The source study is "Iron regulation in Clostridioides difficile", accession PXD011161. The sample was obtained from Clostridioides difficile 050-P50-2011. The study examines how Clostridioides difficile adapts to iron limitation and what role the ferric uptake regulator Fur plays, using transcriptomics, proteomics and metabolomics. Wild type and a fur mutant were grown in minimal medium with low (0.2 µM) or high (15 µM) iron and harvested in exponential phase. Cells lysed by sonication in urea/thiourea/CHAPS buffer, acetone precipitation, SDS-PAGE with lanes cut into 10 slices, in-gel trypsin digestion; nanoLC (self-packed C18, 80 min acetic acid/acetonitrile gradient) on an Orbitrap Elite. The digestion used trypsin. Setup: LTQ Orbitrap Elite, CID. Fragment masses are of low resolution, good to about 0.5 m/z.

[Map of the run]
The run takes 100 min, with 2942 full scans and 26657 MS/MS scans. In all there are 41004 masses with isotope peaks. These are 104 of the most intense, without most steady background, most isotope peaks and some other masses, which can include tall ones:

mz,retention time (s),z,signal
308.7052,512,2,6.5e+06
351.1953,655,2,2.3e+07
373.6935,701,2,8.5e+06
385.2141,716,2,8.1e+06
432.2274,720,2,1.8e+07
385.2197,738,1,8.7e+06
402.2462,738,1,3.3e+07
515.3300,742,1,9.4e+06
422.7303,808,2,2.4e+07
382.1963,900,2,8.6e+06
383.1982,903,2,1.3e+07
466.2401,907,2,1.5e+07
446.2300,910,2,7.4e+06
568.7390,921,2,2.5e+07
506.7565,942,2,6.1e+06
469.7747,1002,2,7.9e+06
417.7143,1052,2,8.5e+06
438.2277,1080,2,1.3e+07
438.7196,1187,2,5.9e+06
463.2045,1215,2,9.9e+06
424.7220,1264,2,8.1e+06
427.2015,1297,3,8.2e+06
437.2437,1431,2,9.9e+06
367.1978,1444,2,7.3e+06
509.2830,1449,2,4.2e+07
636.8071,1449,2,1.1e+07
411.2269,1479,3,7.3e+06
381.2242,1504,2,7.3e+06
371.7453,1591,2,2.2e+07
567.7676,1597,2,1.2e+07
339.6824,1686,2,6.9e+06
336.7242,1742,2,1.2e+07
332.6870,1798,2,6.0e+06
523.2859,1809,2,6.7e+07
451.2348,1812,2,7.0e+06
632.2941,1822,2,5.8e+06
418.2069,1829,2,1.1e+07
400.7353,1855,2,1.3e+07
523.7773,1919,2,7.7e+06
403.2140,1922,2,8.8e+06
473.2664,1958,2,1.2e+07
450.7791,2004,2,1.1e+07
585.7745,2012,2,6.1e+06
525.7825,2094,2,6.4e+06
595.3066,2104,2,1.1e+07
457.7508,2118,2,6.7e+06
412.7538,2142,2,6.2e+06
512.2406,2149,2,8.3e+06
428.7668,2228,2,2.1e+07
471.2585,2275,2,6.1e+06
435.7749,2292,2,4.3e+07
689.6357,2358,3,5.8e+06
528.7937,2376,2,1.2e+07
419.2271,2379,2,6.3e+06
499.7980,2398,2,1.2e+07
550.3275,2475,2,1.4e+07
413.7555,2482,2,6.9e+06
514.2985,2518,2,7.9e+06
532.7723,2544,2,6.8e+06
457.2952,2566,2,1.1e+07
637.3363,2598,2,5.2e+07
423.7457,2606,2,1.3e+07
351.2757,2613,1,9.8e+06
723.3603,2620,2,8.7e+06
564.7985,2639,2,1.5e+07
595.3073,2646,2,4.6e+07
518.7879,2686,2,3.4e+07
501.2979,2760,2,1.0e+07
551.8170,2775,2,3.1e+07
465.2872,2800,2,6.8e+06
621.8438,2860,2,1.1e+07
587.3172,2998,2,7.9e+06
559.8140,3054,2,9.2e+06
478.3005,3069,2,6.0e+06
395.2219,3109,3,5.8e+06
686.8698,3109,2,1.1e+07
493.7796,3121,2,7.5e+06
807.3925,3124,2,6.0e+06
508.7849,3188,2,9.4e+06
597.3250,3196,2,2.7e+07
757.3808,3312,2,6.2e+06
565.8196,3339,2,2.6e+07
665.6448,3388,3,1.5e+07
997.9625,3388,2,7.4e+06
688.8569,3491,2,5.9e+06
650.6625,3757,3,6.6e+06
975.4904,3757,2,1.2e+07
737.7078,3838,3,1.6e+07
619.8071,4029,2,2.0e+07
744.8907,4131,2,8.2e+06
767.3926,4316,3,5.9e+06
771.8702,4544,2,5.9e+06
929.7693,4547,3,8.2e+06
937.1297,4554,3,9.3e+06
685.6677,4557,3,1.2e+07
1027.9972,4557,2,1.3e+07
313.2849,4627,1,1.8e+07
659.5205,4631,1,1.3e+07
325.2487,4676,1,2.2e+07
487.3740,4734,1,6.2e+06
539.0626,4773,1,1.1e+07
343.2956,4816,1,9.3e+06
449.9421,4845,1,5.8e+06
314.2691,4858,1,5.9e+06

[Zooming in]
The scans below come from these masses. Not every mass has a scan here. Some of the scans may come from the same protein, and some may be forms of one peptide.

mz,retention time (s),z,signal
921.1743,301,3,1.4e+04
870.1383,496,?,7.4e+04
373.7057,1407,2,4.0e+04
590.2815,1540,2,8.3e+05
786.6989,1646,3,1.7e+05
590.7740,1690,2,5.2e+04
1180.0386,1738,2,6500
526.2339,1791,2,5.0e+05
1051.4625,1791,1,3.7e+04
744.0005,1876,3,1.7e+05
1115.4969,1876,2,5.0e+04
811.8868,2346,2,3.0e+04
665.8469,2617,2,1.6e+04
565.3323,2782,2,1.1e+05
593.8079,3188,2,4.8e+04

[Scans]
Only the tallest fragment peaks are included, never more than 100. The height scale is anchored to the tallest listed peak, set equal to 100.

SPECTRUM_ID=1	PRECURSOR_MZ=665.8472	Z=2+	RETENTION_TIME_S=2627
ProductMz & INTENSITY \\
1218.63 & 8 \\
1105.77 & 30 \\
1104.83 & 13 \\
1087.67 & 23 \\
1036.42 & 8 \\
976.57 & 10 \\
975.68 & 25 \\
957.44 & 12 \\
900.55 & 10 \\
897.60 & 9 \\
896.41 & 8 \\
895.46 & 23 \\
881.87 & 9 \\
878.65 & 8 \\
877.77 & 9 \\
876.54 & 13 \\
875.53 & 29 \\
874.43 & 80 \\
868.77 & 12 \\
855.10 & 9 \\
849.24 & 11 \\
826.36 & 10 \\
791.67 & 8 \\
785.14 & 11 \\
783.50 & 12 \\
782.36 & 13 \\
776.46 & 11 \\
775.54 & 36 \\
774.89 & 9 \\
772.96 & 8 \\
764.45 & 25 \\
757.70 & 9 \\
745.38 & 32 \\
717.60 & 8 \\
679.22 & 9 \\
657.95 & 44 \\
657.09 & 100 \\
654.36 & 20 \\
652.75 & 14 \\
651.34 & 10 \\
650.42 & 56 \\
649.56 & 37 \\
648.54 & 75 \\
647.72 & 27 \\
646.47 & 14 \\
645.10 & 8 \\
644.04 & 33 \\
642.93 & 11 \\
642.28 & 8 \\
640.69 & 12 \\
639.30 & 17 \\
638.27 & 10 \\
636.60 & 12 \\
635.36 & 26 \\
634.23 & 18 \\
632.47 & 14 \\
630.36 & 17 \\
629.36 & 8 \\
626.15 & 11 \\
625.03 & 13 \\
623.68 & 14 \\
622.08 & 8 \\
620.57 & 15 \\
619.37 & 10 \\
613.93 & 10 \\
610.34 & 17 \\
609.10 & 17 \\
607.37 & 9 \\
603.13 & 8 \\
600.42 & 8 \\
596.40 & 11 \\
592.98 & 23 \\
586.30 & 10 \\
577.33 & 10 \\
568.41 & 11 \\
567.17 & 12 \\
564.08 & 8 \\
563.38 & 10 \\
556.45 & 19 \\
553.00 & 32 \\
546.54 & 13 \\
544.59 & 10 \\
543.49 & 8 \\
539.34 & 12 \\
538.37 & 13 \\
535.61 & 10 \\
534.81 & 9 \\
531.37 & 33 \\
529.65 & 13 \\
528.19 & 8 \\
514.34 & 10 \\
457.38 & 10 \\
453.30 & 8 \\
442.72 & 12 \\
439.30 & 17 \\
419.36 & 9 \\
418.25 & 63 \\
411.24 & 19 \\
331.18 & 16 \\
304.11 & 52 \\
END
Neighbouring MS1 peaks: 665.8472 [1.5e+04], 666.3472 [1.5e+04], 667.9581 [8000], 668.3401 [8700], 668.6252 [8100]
Fragment ions: 331.18 -> y3; 418.25 -> y4; 531.37 -> y5; 644.04 -> y6; 745.38 -> y7; 874.43 -> y8; 1087.67 -> y10; 457.38 -> b4; 586.30 -> b5; 439.30 -> b4-H2O; 782.36 -> b7-H2O; 895.46 -> b8-H2O; 657.09 -> precursor-H2O^2; 419.36 -> y4+i; 645.10 -> y6+i; 875.53 -> y8+i
Match: ENNVETIISPSK
Estimated confidence: 90%
From: Riboflavin biosynthesis protein RibD (ribD, Q186Q7)

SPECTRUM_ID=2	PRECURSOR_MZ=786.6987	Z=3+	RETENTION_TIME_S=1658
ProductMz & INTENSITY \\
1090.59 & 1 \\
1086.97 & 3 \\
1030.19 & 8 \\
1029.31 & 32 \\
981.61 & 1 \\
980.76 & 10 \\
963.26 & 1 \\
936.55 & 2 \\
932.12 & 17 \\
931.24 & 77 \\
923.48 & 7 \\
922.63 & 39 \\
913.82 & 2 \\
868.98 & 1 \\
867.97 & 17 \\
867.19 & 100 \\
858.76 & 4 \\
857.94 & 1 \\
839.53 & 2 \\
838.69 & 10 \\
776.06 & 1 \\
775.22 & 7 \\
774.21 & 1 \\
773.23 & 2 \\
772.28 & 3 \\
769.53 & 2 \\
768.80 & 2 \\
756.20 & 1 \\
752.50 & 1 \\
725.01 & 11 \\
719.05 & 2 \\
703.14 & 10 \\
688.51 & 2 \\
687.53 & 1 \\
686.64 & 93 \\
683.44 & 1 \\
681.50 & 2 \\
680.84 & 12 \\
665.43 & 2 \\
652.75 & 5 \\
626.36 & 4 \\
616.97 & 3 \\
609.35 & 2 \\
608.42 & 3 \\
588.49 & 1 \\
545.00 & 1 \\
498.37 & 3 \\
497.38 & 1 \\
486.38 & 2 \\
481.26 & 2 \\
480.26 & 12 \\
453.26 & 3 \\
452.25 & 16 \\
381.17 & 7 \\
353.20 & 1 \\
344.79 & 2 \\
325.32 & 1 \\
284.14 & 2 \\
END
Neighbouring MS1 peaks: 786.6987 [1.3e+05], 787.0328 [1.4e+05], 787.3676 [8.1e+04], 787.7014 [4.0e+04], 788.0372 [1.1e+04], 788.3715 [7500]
Fragment ions: 688.51 -> y6; 616.97 -> y12^2; 703.14 -> y14^2; 838.69 -> y17^2; 867.19 -> y18^2; 931.24 -> y19^2; 980.76 -> y20^2; 1029.31 -> y21^2; 686.64 -> y21^3; 1086.97 -> y22^2; 725.01 -> y22^3; 498.37 -> b5; 626.36 -> b6; 381.17 -> b4-H2O; 480.26 -> b5-H2O; 665.43 -> b7-H2O; 936.55 -> b10-H2O; 481.26 -> b5-H2O+i
Match: EGDPVQGDGVTAGSNNGDTTPNKK
Estimated confidence: 99%
From: ABC transporter permease (BN1095_340295, A0A031WCB6)

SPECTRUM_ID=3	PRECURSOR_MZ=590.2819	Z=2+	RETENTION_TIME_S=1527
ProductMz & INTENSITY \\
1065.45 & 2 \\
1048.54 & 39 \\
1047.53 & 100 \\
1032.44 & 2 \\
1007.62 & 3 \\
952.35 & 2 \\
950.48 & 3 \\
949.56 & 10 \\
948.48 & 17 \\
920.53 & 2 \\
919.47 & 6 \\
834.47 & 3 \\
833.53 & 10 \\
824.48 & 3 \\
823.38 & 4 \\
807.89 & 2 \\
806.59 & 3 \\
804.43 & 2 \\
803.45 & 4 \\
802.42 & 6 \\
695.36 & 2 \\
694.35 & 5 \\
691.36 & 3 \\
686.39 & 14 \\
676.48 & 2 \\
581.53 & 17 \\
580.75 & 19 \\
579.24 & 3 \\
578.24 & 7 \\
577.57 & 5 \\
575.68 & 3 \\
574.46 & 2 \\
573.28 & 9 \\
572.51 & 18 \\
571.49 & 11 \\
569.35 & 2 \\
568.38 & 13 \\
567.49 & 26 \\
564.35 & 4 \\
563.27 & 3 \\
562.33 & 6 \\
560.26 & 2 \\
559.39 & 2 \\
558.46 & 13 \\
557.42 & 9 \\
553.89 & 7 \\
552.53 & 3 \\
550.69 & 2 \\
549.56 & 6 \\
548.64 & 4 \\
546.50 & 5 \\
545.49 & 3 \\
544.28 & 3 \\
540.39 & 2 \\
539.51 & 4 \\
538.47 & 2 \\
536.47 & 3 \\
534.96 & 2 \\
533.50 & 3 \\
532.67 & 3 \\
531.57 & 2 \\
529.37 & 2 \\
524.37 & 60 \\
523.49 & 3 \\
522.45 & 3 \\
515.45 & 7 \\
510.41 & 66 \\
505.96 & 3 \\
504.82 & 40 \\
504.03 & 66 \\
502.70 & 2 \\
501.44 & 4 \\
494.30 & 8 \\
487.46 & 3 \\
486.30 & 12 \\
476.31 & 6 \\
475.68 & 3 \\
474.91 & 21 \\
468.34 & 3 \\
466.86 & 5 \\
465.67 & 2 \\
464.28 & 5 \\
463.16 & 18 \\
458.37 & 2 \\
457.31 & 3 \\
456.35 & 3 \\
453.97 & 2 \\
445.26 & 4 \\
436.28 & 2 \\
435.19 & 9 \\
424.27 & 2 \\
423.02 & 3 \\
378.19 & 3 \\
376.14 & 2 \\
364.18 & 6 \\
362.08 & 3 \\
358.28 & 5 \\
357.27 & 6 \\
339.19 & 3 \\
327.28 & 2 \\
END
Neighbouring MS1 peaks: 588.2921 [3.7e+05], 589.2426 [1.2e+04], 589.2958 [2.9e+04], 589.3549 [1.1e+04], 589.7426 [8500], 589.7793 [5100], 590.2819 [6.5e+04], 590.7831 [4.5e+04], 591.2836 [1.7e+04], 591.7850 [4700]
Fragment ions: 494.30 -> y4; 694.35 -> y6; 823.38 -> y7; 952.35 -> y8; 357.27 -> b3; 486.30 -> b4; 686.39 -> b6; 833.53 -> b7; 948.48 -> b8; 474.91 -> b8^2; 1047.53 -> b9; 524.37 -> b9^2; 578.24 -> y5-NH3; 468.34 -> b4-H2O; 557.42 -> a5; 487.46 -> b4+i; 579.24 -> y5-NH3+i; 695.36 -> y6+i; 824.48 -> y7+i; 834.47 -> b7+i; 949.56 -> b8+i; 1048.54 -> b9+i
Match: KVEEVTM[+15.9949]DVN
Estimated confidence: 99%
From: ABC transporter permease (BN1095_340295, A0A031WCB6)

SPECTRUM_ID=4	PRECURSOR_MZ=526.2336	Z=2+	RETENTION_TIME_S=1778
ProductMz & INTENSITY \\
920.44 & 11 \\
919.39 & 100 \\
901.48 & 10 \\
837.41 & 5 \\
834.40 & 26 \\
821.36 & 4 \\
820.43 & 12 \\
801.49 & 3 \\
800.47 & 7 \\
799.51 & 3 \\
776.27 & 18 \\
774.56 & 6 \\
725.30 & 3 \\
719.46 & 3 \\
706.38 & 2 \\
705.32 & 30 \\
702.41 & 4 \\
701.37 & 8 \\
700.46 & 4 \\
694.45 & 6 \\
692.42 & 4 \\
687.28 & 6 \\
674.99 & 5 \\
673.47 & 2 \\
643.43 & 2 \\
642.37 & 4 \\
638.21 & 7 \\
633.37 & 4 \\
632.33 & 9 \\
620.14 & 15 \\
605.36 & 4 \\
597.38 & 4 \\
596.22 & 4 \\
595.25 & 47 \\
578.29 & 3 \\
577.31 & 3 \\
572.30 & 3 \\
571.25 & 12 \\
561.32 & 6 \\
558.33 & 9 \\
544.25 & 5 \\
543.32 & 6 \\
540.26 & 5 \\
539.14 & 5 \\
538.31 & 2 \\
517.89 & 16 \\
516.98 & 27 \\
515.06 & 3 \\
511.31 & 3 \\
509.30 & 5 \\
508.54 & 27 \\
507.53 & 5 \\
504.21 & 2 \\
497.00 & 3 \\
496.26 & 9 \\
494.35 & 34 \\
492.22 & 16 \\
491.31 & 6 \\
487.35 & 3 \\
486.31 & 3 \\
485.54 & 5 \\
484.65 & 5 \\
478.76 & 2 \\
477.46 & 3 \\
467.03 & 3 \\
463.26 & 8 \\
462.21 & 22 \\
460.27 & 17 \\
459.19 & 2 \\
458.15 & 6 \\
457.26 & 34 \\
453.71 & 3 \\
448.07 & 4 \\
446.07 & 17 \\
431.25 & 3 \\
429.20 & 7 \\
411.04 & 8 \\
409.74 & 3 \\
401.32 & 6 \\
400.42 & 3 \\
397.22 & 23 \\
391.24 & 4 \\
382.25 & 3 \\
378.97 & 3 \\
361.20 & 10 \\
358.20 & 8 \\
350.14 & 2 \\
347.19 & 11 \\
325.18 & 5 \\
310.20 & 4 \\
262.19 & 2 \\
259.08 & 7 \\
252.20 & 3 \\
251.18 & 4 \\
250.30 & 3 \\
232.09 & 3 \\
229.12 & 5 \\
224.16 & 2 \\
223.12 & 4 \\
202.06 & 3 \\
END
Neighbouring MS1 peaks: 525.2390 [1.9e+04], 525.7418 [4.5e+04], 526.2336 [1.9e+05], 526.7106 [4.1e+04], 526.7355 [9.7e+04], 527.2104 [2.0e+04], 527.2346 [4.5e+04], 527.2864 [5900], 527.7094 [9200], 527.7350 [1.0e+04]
Relative to scan 3, the neutral mass is about 128.10 Da lighter. The peaks in common include scan 3's y4. Moved by the same mass: scan 3's b3 to 229.12 (b2 here), b4 to 358.20 (b3 here), b6 to 558.33 (b5 here), b7 to 705.32 (b6 here), b8 to 820.43 (b7 here).
Fragment ions: 232.09 -> y2; 347.19 -> y3; 494.35 -> y4; 595.25 -> y5; 229.12 -> b2; 358.20 -> b3; 457.26 -> b4; 558.33 -> b5; 705.32 -> b6; 820.43 -> b7; 919.39 -> b8; 540.26 -> b5-H2O; 901.48 -> b8-H2O; 458.15 -> b4+i; 596.22 -> y5+i; 706.38 -> b6+i; 821.36 -> b7+i; 920.44 -> b8+i
Match: VEEVTM[+15.9949]DVN
Estimated confidence: 99%
From: ABC transporter permease (BN1095_340295, A0A031WCB6)

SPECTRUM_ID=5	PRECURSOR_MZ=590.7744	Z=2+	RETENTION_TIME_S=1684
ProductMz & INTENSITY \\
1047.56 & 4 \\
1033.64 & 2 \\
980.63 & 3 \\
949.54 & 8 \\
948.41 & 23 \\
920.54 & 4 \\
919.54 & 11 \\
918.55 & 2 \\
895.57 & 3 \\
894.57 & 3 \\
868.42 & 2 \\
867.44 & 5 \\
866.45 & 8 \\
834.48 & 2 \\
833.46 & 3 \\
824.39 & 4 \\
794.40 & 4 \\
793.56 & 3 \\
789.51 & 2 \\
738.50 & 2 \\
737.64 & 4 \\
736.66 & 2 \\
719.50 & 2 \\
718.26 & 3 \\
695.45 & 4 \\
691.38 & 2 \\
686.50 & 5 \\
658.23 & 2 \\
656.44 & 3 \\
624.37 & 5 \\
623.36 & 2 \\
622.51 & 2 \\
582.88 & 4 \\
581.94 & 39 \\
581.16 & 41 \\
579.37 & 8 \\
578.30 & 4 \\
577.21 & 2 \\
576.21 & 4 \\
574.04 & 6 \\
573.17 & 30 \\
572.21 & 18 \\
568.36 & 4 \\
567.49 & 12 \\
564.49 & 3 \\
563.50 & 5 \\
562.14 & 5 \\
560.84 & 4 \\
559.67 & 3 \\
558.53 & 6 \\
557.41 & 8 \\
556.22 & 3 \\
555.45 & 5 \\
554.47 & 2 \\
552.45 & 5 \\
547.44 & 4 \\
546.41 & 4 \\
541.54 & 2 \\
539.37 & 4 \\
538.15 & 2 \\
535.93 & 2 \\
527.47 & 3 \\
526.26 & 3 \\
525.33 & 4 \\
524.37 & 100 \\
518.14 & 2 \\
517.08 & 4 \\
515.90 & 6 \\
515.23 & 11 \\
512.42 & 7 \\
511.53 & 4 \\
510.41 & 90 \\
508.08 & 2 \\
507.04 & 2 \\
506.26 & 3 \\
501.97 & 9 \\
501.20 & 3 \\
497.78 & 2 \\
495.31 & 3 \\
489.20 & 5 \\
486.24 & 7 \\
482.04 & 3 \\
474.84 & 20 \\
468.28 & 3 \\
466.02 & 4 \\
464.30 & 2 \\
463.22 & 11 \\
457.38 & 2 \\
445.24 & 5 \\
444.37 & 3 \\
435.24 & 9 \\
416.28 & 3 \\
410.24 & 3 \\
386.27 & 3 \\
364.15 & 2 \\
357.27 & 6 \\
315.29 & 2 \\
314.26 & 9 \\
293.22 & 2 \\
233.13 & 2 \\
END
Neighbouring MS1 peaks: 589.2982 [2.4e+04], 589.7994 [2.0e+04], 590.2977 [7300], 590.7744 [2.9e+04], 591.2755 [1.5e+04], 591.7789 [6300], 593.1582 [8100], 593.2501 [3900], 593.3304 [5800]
Relative to scan 3, this peptide measures about 0.99 Da heavier. Recurring here: that scan's b3, b4, b6, b7, b8, b8^2, b9 and b9^2.
Fragment ions: 233.13 -> y2; 824.39 -> y7; 357.27 -> b3; 486.24 -> b4; 686.50 -> b6; 833.46 -> b7; 948.41 -> b8; 474.84 -> b8^2; 1047.56 -> b9; 524.37 -> b9^2; 468.28 -> b4-H2O; 567.49 -> b5-H2O; 949.54 -> b8+i
Match: KVEEVTM[+15.9949]DVN[+0.9840]
Estimated confidence: 99%
From: ABC transporter permease (BN1095_340295, A0A031WCB6)

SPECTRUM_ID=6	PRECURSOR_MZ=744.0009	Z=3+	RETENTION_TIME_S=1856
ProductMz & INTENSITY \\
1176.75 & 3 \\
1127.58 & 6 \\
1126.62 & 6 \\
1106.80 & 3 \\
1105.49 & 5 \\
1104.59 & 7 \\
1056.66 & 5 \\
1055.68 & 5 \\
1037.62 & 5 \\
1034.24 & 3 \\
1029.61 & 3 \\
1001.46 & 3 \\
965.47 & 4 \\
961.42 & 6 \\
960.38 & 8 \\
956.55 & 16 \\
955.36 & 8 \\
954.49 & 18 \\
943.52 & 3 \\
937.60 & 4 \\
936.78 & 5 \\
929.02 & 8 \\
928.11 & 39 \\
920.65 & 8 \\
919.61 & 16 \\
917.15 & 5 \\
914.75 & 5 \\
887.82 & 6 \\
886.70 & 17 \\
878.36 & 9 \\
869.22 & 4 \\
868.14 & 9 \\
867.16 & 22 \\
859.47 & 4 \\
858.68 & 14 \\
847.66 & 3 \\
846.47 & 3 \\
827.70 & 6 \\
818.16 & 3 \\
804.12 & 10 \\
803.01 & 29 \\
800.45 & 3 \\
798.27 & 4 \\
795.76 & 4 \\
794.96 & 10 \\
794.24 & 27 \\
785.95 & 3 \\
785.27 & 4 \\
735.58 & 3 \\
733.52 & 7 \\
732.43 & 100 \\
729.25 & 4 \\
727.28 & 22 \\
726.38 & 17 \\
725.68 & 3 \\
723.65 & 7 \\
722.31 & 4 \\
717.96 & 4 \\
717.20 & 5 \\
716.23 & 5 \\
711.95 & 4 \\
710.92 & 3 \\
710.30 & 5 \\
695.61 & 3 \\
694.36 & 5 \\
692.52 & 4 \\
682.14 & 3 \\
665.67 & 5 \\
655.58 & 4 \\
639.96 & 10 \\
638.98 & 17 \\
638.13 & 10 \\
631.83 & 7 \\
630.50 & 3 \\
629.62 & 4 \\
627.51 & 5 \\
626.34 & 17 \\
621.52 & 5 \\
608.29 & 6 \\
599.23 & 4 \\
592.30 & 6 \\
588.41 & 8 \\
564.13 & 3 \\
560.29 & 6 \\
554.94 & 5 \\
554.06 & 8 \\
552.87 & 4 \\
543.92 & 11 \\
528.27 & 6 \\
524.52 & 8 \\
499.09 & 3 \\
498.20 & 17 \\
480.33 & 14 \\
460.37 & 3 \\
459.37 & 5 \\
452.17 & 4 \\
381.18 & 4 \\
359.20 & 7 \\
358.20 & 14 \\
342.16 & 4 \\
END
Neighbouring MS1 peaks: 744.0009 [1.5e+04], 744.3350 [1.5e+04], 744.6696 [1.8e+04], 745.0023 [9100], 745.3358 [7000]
Relative to scan 2, the neutral mass is about 128.09 Da lighter. Recurring here: scan 2's b5 and b6. Moved by the same mass, divided by the ion's charge: scan 2's y6 to 560.29 (y5 here), y14^2 to 638.98 (y13^2 here), y18^2 to 803.01 (y17^2 here), y19^2 to 867.16 (y18^2 here).
Fragment ions: 358.20 -> y3; 459.37 -> y4; 560.29 -> y5; 732.43 -> y7; 846.47 -> y8; 524.52 -> y10^2; 1104.59 -> y11; 638.98 -> y13^2; 803.01 -> y17^2; 867.16 -> y18^2; 498.20 -> b5; 626.34 -> b6; 954.49 -> b10; 1126.62 -> b12; 886.70 -> b19^2; 543.92 -> y11-H2O^2; 381.18 -> b4-H2O; 480.33 -> b5-H2O; 608.29 -> b6-H2O; 928.11 -> b20-H2O^2; 499.09 -> b5+i; 627.51 -> b6+i; 733.52 -> y7+i; 955.36 -> b10+i; 1105.49 -> y11+i
Match: EGDPVQGDGVTAGSNNGDTTPNK
Estimated confidence: 99%
From: ABC transporter permease (BN1095_340295, A0A031WCB6)

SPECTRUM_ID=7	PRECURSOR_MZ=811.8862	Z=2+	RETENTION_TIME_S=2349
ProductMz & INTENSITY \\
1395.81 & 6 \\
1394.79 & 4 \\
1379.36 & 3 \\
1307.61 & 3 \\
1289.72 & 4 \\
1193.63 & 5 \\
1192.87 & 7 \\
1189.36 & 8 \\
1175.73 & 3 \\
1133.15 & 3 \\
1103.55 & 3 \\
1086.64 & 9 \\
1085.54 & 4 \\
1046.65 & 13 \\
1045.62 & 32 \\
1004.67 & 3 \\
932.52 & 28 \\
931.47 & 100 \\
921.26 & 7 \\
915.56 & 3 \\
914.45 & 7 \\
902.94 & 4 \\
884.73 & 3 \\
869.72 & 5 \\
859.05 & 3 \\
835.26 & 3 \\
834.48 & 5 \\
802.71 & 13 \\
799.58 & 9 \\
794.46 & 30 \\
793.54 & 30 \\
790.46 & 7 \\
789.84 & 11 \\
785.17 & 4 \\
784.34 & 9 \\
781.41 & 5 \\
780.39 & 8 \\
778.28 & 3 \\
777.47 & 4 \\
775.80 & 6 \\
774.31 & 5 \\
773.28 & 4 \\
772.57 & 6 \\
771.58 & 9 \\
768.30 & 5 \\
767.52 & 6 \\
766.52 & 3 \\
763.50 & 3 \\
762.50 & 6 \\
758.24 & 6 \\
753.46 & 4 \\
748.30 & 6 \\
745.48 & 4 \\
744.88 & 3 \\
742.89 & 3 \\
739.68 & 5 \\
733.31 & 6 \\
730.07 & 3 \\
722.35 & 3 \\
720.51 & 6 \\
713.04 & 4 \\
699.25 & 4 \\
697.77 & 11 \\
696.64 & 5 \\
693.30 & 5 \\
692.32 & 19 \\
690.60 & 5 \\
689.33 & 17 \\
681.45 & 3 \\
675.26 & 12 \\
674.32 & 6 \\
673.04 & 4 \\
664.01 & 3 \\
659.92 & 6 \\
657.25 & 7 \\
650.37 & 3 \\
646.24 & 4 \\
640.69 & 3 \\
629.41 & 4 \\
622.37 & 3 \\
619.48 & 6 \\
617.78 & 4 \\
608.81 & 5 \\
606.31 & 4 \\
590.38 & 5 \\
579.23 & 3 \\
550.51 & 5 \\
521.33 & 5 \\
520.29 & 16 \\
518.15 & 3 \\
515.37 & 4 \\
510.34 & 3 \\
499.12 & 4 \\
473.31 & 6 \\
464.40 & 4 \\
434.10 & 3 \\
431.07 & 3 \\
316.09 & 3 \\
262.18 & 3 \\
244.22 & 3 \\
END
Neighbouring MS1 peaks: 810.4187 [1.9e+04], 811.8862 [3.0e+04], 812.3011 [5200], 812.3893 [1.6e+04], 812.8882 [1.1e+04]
Fragment ions: 520.29 -> y6; 619.48 -> y7; 720.51 -> y8; 834.48 -> y9; 931.47 -> y10; 1045.62 -> y11; 1307.61 -> y13; 1394.79 -> y14; 697.77 -> y14^2; 316.09 -> b3; 692.32 -> b6; 1103.55 -> b10; 1289.72 -> y13-H2O; 674.32 -> b6-H2O; 675.26 -> b6-NH3; 771.58 -> b7-H2O; 1085.54 -> b10-H2O; 1086.64 -> b10-NH3; 802.71 -> precursor-H2O^2; 521.33 -> y6+i; 693.30 -> b6+i; 932.52 -> y10+i; 1046.65 -> y11+i
Match: VESDFNPNTVSSAGAK
Estimated confidence: 99%
From: Transglycosylase SLT domain-containing protein (KRQ00_001437, A0A9P3WTX6)

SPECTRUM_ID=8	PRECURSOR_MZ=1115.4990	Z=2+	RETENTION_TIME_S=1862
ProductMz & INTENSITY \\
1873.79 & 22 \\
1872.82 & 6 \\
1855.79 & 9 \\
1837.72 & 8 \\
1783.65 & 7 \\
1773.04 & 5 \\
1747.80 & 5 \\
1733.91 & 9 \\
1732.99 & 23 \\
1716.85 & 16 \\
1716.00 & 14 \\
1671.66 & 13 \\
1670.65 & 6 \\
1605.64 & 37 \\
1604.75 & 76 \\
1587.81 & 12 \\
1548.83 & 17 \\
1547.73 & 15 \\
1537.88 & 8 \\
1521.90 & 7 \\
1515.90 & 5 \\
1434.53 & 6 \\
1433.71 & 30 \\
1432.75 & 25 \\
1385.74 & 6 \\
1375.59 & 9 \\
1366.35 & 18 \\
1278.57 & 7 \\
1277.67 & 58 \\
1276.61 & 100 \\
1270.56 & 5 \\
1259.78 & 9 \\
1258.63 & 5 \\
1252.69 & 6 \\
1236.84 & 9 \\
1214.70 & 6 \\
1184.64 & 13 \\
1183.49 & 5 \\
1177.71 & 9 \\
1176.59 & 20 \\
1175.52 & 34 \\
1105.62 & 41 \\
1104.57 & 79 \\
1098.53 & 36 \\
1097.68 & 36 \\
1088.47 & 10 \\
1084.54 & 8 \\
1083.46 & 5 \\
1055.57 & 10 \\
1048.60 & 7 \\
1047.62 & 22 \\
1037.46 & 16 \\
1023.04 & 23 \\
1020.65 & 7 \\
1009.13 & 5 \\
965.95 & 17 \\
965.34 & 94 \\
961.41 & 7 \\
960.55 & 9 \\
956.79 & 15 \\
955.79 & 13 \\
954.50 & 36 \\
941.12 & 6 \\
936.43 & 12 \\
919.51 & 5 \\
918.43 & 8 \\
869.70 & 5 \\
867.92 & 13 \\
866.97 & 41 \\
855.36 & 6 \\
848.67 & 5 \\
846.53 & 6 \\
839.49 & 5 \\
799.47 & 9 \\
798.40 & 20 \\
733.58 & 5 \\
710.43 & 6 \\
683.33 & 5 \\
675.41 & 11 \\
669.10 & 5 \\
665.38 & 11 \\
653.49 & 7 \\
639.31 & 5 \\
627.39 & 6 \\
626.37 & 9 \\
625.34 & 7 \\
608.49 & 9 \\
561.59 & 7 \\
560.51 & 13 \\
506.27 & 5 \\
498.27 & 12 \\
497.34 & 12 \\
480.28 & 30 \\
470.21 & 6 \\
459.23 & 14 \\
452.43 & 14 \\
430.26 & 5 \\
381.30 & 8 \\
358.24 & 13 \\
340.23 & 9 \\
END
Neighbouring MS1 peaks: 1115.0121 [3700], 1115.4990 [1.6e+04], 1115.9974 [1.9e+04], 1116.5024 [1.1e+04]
The same neutral mass as scan 6, in a different charge state and at about the same time. The peaks in common include scan 6's b6, b10, y3, y4, y5, y8, y11 and y18^2.
Fragment ions: 358.24 -> y3; 459.23 -> y4; 560.51 -> y5; 675.41 -> y6; 846.53 -> y8; 960.55 -> y9; 1047.62 -> y10; 1104.57 -> y11; 1175.52 -> y12; 1276.61 -> y13; 1375.59 -> y14; 1432.75 -> y15; 1547.73 -> y16; 1604.75 -> y17; 1732.99 -> y18; 866.97 -> y18^2; 965.34 -> y20^2; 498.27 -> b5; 626.37 -> b6; 683.33 -> b7; 798.40 -> b8; 855.36 -> b9; 954.50 -> b10; 1055.57 -> b11; 1183.49 -> b13; 1270.56 -> b14; 1670.65 -> b18; 1872.82 -> b20; 340.23 -> y3-H2O; 1258.63 -> y13-H2O; 1587.81 -> y17-NH3; 381.30 -> b4-H2O; 480.28 -> b5-H2O; 665.38 -> b7-H2O; 936.43 -> b10-H2O; 1037.46 -> b11-H2O; 1252.69 -> b14-H2O; 1855.79 -> b20-NH3; 470.21 -> a5; 799.47 -> b8+i; 961.41 -> y9+i; 1048.60 -> y10+i; 1105.62 -> y11+i; 1176.59 -> y12+i; 1277.67 -> y13+i; 1548.83 -> y16+i; 1605.64 -> y17+i; 1733.91 -> y18+i
Match: EGDPVQGDGVTAGSNNGDTTPNK
Estimated confidence: 99%
From: ABC transporter permease (BN1095_340295, A0A031WCB6)

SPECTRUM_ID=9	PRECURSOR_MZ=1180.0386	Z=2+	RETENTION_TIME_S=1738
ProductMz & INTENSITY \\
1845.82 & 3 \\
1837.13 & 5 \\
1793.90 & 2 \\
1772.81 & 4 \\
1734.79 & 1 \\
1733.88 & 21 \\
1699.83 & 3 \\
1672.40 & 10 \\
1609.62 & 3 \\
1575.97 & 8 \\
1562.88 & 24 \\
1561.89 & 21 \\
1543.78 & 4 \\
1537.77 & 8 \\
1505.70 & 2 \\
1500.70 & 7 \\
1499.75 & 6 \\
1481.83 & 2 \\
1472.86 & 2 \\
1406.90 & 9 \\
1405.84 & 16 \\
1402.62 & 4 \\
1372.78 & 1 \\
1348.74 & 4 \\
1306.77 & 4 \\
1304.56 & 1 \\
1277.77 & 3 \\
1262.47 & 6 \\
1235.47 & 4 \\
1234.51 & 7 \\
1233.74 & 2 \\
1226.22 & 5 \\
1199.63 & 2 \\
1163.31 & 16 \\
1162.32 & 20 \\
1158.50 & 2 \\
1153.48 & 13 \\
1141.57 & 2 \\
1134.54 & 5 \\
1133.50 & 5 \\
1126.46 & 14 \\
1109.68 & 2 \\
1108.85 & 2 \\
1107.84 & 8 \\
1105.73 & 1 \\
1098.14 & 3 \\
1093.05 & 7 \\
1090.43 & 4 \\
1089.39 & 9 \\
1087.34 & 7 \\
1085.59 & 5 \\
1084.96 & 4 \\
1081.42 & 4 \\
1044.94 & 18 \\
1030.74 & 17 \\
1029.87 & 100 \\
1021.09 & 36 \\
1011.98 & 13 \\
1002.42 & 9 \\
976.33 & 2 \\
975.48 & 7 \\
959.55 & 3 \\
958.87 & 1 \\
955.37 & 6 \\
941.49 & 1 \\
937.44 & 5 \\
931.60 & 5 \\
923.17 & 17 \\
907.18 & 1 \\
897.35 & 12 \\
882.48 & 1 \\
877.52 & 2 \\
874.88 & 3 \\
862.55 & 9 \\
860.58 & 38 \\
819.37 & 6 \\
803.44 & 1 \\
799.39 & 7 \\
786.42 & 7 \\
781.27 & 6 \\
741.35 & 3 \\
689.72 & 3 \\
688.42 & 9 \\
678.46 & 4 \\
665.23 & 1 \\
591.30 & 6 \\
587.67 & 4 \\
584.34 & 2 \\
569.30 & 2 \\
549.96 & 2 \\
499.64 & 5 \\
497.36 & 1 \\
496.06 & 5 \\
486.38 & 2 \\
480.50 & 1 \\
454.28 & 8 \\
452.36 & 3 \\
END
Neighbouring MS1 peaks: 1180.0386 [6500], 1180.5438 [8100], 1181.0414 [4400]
Against scan 8, the neutral mass is about 129.08 Da heavier. Moved by the same mass: that scan's y8 to 975.48 (y9 here), y9 to 1089.39 (y10 here), y11 to 1233.74 (y12 here), y13 to 1405.84 (y14 here), y15 to 1561.89 (y16 here).
Fragment ions: 486.38 -> y4; 688.42 -> y6; 803.44 -> y7; 860.58 -> y8; 975.48 -> y9; 1089.39 -> y10; 1233.74 -> y12; 1405.84 -> y14; 1561.89 -> y16; 1733.88 -> y18; 931.60 -> y19^2; 1029.87 -> y21^2; 1126.46 -> b12; 1499.75 -> b16; 1772.81 -> b19; 786.42 -> y7-NH3; 1543.78 -> y16-H2O; 937.44 -> b10-NH3; 1481.83 -> b16-H2O; 1845.82 -> a20; 976.33 -> y9+i; 1090.43 -> y10+i; 1406.90 -> y14+i; 1500.70 -> b16+i; 1562.88 -> y16+i; 1734.79 -> y18+i
Match: EGDPVQGDGVTAGSNN[+0.9840]GDTTPNKK
Estimated confidence: 99%
From: ABC transporter permease (BN1095_340295, A0A031WCB6)

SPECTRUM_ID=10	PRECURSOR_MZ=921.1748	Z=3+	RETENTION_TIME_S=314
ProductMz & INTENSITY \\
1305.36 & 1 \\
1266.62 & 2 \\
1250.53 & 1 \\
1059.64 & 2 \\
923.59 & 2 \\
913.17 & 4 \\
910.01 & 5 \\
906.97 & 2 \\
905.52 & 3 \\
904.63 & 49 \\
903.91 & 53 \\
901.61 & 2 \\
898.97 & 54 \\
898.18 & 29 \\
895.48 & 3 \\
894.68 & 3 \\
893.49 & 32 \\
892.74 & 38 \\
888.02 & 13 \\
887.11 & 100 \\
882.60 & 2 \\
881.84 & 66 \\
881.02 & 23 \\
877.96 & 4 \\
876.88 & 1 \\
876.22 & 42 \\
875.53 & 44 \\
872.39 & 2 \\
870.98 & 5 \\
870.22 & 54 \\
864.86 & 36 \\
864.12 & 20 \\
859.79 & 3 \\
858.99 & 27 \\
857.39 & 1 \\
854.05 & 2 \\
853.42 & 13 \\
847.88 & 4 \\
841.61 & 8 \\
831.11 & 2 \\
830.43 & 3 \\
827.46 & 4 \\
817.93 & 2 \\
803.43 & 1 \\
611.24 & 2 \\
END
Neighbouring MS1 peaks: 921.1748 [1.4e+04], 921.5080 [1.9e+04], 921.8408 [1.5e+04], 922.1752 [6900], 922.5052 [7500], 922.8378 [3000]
Fragment ions: none
Match: unassigned

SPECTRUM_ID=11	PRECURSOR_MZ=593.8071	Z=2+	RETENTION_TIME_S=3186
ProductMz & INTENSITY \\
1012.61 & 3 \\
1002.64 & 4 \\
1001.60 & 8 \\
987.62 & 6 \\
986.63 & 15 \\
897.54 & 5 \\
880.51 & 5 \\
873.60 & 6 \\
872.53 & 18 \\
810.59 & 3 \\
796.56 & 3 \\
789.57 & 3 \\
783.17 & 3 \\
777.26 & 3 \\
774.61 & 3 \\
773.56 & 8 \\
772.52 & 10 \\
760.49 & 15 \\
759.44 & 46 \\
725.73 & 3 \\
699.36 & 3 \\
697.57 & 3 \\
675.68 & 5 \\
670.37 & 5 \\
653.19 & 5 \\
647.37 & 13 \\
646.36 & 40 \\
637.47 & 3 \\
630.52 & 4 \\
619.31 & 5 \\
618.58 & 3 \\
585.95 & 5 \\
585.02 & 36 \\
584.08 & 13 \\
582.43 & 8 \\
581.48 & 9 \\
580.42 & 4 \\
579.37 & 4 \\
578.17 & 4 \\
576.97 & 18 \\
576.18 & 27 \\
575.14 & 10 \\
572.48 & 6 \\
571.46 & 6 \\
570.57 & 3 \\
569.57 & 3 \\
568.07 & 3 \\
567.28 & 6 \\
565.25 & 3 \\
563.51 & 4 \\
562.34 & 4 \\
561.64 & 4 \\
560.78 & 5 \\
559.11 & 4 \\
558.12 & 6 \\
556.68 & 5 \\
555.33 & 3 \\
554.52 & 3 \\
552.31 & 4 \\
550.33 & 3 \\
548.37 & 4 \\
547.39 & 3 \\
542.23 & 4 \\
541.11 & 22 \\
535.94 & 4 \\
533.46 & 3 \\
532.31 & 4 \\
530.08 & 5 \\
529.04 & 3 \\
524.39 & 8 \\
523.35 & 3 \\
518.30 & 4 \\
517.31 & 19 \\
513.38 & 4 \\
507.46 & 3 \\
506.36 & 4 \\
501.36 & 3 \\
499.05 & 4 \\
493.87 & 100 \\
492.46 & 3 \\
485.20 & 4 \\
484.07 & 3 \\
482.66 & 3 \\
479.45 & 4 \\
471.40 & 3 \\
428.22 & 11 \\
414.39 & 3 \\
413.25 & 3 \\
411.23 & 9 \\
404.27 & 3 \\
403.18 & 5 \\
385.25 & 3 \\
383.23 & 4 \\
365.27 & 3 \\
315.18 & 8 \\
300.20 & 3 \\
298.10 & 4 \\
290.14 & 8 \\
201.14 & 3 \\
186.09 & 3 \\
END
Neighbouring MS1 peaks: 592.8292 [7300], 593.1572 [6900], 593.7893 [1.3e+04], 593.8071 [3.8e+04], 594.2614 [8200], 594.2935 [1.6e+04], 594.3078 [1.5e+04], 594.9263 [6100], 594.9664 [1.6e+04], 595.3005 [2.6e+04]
Fragment ions: 290.14 -> y2; 403.18 -> y3; 517.31 -> y4; 646.36 -> y5; 759.44 -> y6; 872.53 -> y7; 1001.60 -> y8; 186.09 -> b2; 315.18 -> b3; 428.22 -> b4; 670.37 -> b6; 897.54 -> b8; 1012.61 -> b9; 385.25 -> y3-H2O; 298.10 -> b3-NH3; 411.23 -> b4-NH3; 523.35 -> b5-H2O; 524.39 -> b5-NH3; 880.51 -> b8-NH3; 585.02 -> precursor-H2O^2; 518.30 -> y4+i; 647.37 -> y5+i; 760.49 -> y6+i; 873.60 -> y7+i; 1002.64 -> y8+i
Match: ANELLENLDR
Estimated confidence: 99%
From: Protein of uncharacterized function (DUF3781) (NCTC13307_04177, A0A381KK94)

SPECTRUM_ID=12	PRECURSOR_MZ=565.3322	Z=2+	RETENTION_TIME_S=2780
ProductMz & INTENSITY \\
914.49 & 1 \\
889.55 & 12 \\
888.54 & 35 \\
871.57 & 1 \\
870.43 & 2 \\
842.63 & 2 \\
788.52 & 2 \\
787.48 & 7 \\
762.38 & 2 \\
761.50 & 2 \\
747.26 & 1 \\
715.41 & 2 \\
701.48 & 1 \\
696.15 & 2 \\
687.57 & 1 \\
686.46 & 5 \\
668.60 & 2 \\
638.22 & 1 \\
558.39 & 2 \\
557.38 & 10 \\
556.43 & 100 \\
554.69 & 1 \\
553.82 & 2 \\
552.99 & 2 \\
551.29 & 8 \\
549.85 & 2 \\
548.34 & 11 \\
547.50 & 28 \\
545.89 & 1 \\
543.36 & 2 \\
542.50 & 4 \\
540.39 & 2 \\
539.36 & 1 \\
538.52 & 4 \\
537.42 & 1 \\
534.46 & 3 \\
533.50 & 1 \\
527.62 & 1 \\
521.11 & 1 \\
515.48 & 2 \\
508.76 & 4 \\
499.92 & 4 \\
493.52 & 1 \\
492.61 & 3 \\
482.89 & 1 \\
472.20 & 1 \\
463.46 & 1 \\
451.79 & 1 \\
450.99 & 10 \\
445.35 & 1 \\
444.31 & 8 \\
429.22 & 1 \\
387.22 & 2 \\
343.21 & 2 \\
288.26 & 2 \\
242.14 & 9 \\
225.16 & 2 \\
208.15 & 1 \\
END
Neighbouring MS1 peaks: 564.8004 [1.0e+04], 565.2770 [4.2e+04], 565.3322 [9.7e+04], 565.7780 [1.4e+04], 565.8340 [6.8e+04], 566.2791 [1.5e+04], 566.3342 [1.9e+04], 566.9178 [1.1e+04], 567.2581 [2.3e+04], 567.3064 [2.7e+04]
Fragment ions: 288.26 -> y2; 557.38 -> y5; 787.48 -> y7; 888.54 -> y8; 508.76 -> y9^2; 242.14 -> b2; 499.92 -> y9-H2O^2; 225.16 -> b2-NH3; 556.43 -> precursor-H2O^2; 558.39 -> y5+i; 788.52 -> y7+i; 889.55 -> y8+i
Match: LQTTELGVIR
Estimated confidence: 99%
From: Protein of uncharacterized function (DUF3781) (NCTC13307_04177, A0A381KK94)

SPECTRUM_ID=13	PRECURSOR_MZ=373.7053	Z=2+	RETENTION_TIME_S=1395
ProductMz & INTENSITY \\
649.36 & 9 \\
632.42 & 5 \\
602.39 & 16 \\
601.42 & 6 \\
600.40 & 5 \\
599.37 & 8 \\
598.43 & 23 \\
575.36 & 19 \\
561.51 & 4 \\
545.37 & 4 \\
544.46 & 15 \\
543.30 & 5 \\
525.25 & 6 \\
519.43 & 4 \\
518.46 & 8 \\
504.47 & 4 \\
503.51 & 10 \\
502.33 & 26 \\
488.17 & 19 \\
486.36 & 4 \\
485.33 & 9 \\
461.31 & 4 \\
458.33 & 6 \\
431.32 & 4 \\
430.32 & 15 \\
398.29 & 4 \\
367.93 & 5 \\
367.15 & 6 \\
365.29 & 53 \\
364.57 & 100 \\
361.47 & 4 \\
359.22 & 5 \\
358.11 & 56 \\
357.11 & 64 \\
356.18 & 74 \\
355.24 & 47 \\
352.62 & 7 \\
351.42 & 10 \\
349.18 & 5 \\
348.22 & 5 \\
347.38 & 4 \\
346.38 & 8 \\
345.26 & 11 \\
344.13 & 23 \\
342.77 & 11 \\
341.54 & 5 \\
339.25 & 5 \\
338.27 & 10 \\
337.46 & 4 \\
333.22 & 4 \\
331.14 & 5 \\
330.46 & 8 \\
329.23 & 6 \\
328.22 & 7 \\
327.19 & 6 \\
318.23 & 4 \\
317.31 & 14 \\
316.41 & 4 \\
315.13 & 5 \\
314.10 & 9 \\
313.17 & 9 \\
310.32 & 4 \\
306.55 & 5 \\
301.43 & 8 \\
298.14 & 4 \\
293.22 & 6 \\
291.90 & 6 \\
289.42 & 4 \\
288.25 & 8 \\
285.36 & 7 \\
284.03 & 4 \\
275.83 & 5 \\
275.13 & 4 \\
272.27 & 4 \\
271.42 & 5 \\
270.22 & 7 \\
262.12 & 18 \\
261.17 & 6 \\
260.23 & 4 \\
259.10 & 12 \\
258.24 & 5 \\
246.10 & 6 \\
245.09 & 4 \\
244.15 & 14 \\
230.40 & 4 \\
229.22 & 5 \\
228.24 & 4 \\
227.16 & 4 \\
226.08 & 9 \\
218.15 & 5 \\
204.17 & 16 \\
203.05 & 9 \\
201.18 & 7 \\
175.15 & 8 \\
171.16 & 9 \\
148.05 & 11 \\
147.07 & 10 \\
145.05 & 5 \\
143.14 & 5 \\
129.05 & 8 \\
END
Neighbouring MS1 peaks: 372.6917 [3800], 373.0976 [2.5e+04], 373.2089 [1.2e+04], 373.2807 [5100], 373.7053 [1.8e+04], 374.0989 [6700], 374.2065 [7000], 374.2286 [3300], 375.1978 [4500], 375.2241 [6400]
Fragment ions: 147.07 -> y1; 204.17 -> y2; 317.31 -> y3; 544.46 -> y5; 203.05 -> b2; 543.30 -> b5; 175.15 -> a2; 430.32 -> b4 or y4; 364.57 -> precursor-H2O^2; 545.37 -> y5+i
Match: DSNIIGK
Estimated confidence: 80%
From: Riboflavin biosynthesis protein RibD (ribD, Q186Q7), if the peptide is right

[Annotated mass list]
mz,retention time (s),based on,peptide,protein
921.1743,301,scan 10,not assigned,-
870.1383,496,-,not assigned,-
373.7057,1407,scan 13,DSNIIGK (uncertain),"ribD, if the peptide is right"
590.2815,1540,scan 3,KVEEVTM[+15.9949]DVN,ABC transporter permease (A0A031WCB6)
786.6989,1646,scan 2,EGDPVQGDGVTAGSNNGDTTPNKK,ABC transporter permease (A0A031WCB6)
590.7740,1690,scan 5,KVEEVTM[+15.9949]DVN[+0.9840],ABC transporter permease (A0A031WCB6)
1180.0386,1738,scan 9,EGDPVQGDGVTAGSNN[+0.9840]GDTTPNKK,ABC transporter permease (A0A031WCB6)
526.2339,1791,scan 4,VEEVTM[+15.9949]DVN,ABC transporter permease (A0A031WCB6)
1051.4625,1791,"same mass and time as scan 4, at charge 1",VEEVTM[+15.9949]DVN,ABC transporter permease (A0A031WCB6)
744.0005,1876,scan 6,EGDPVQGDGVTAGSNNGDTTPNK,ABC transporter permease (A0A031WCB6)
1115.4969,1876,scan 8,EGDPVQGDGVTAGSNNGDTTPNK,ABC transporter permease (A0A031WCB6)
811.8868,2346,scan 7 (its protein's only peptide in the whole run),VESDFNPNTVSSAGAK,Transglycosylase SLT domain-containing protein (A0A9P3WTX6) (rests on one peptide)
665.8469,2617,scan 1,ENNVETIISPSK,ribD
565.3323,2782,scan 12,LQTTELGVIR,Protein of uncharacterized function (DUF3781) (A0A381KK94)
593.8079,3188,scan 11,ANELLENLDR,Protein of uncharacterized function (DUF3781) (A0A381KK94)

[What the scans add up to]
- Scans 2, 3, 4, 5, 6, 8 and 9: 4 peptides of ABC transporter permease (BN1095_340295, A0A031WCB6). These scans cover residues 377-409 of its 409 residues.
- Scans 11 and 12: 2 peptides of Protein of uncharacterized function (DUF3781) (NCTC13307_04177, A0A381KK94). These scans cover residues 2-21 of its 80 residues.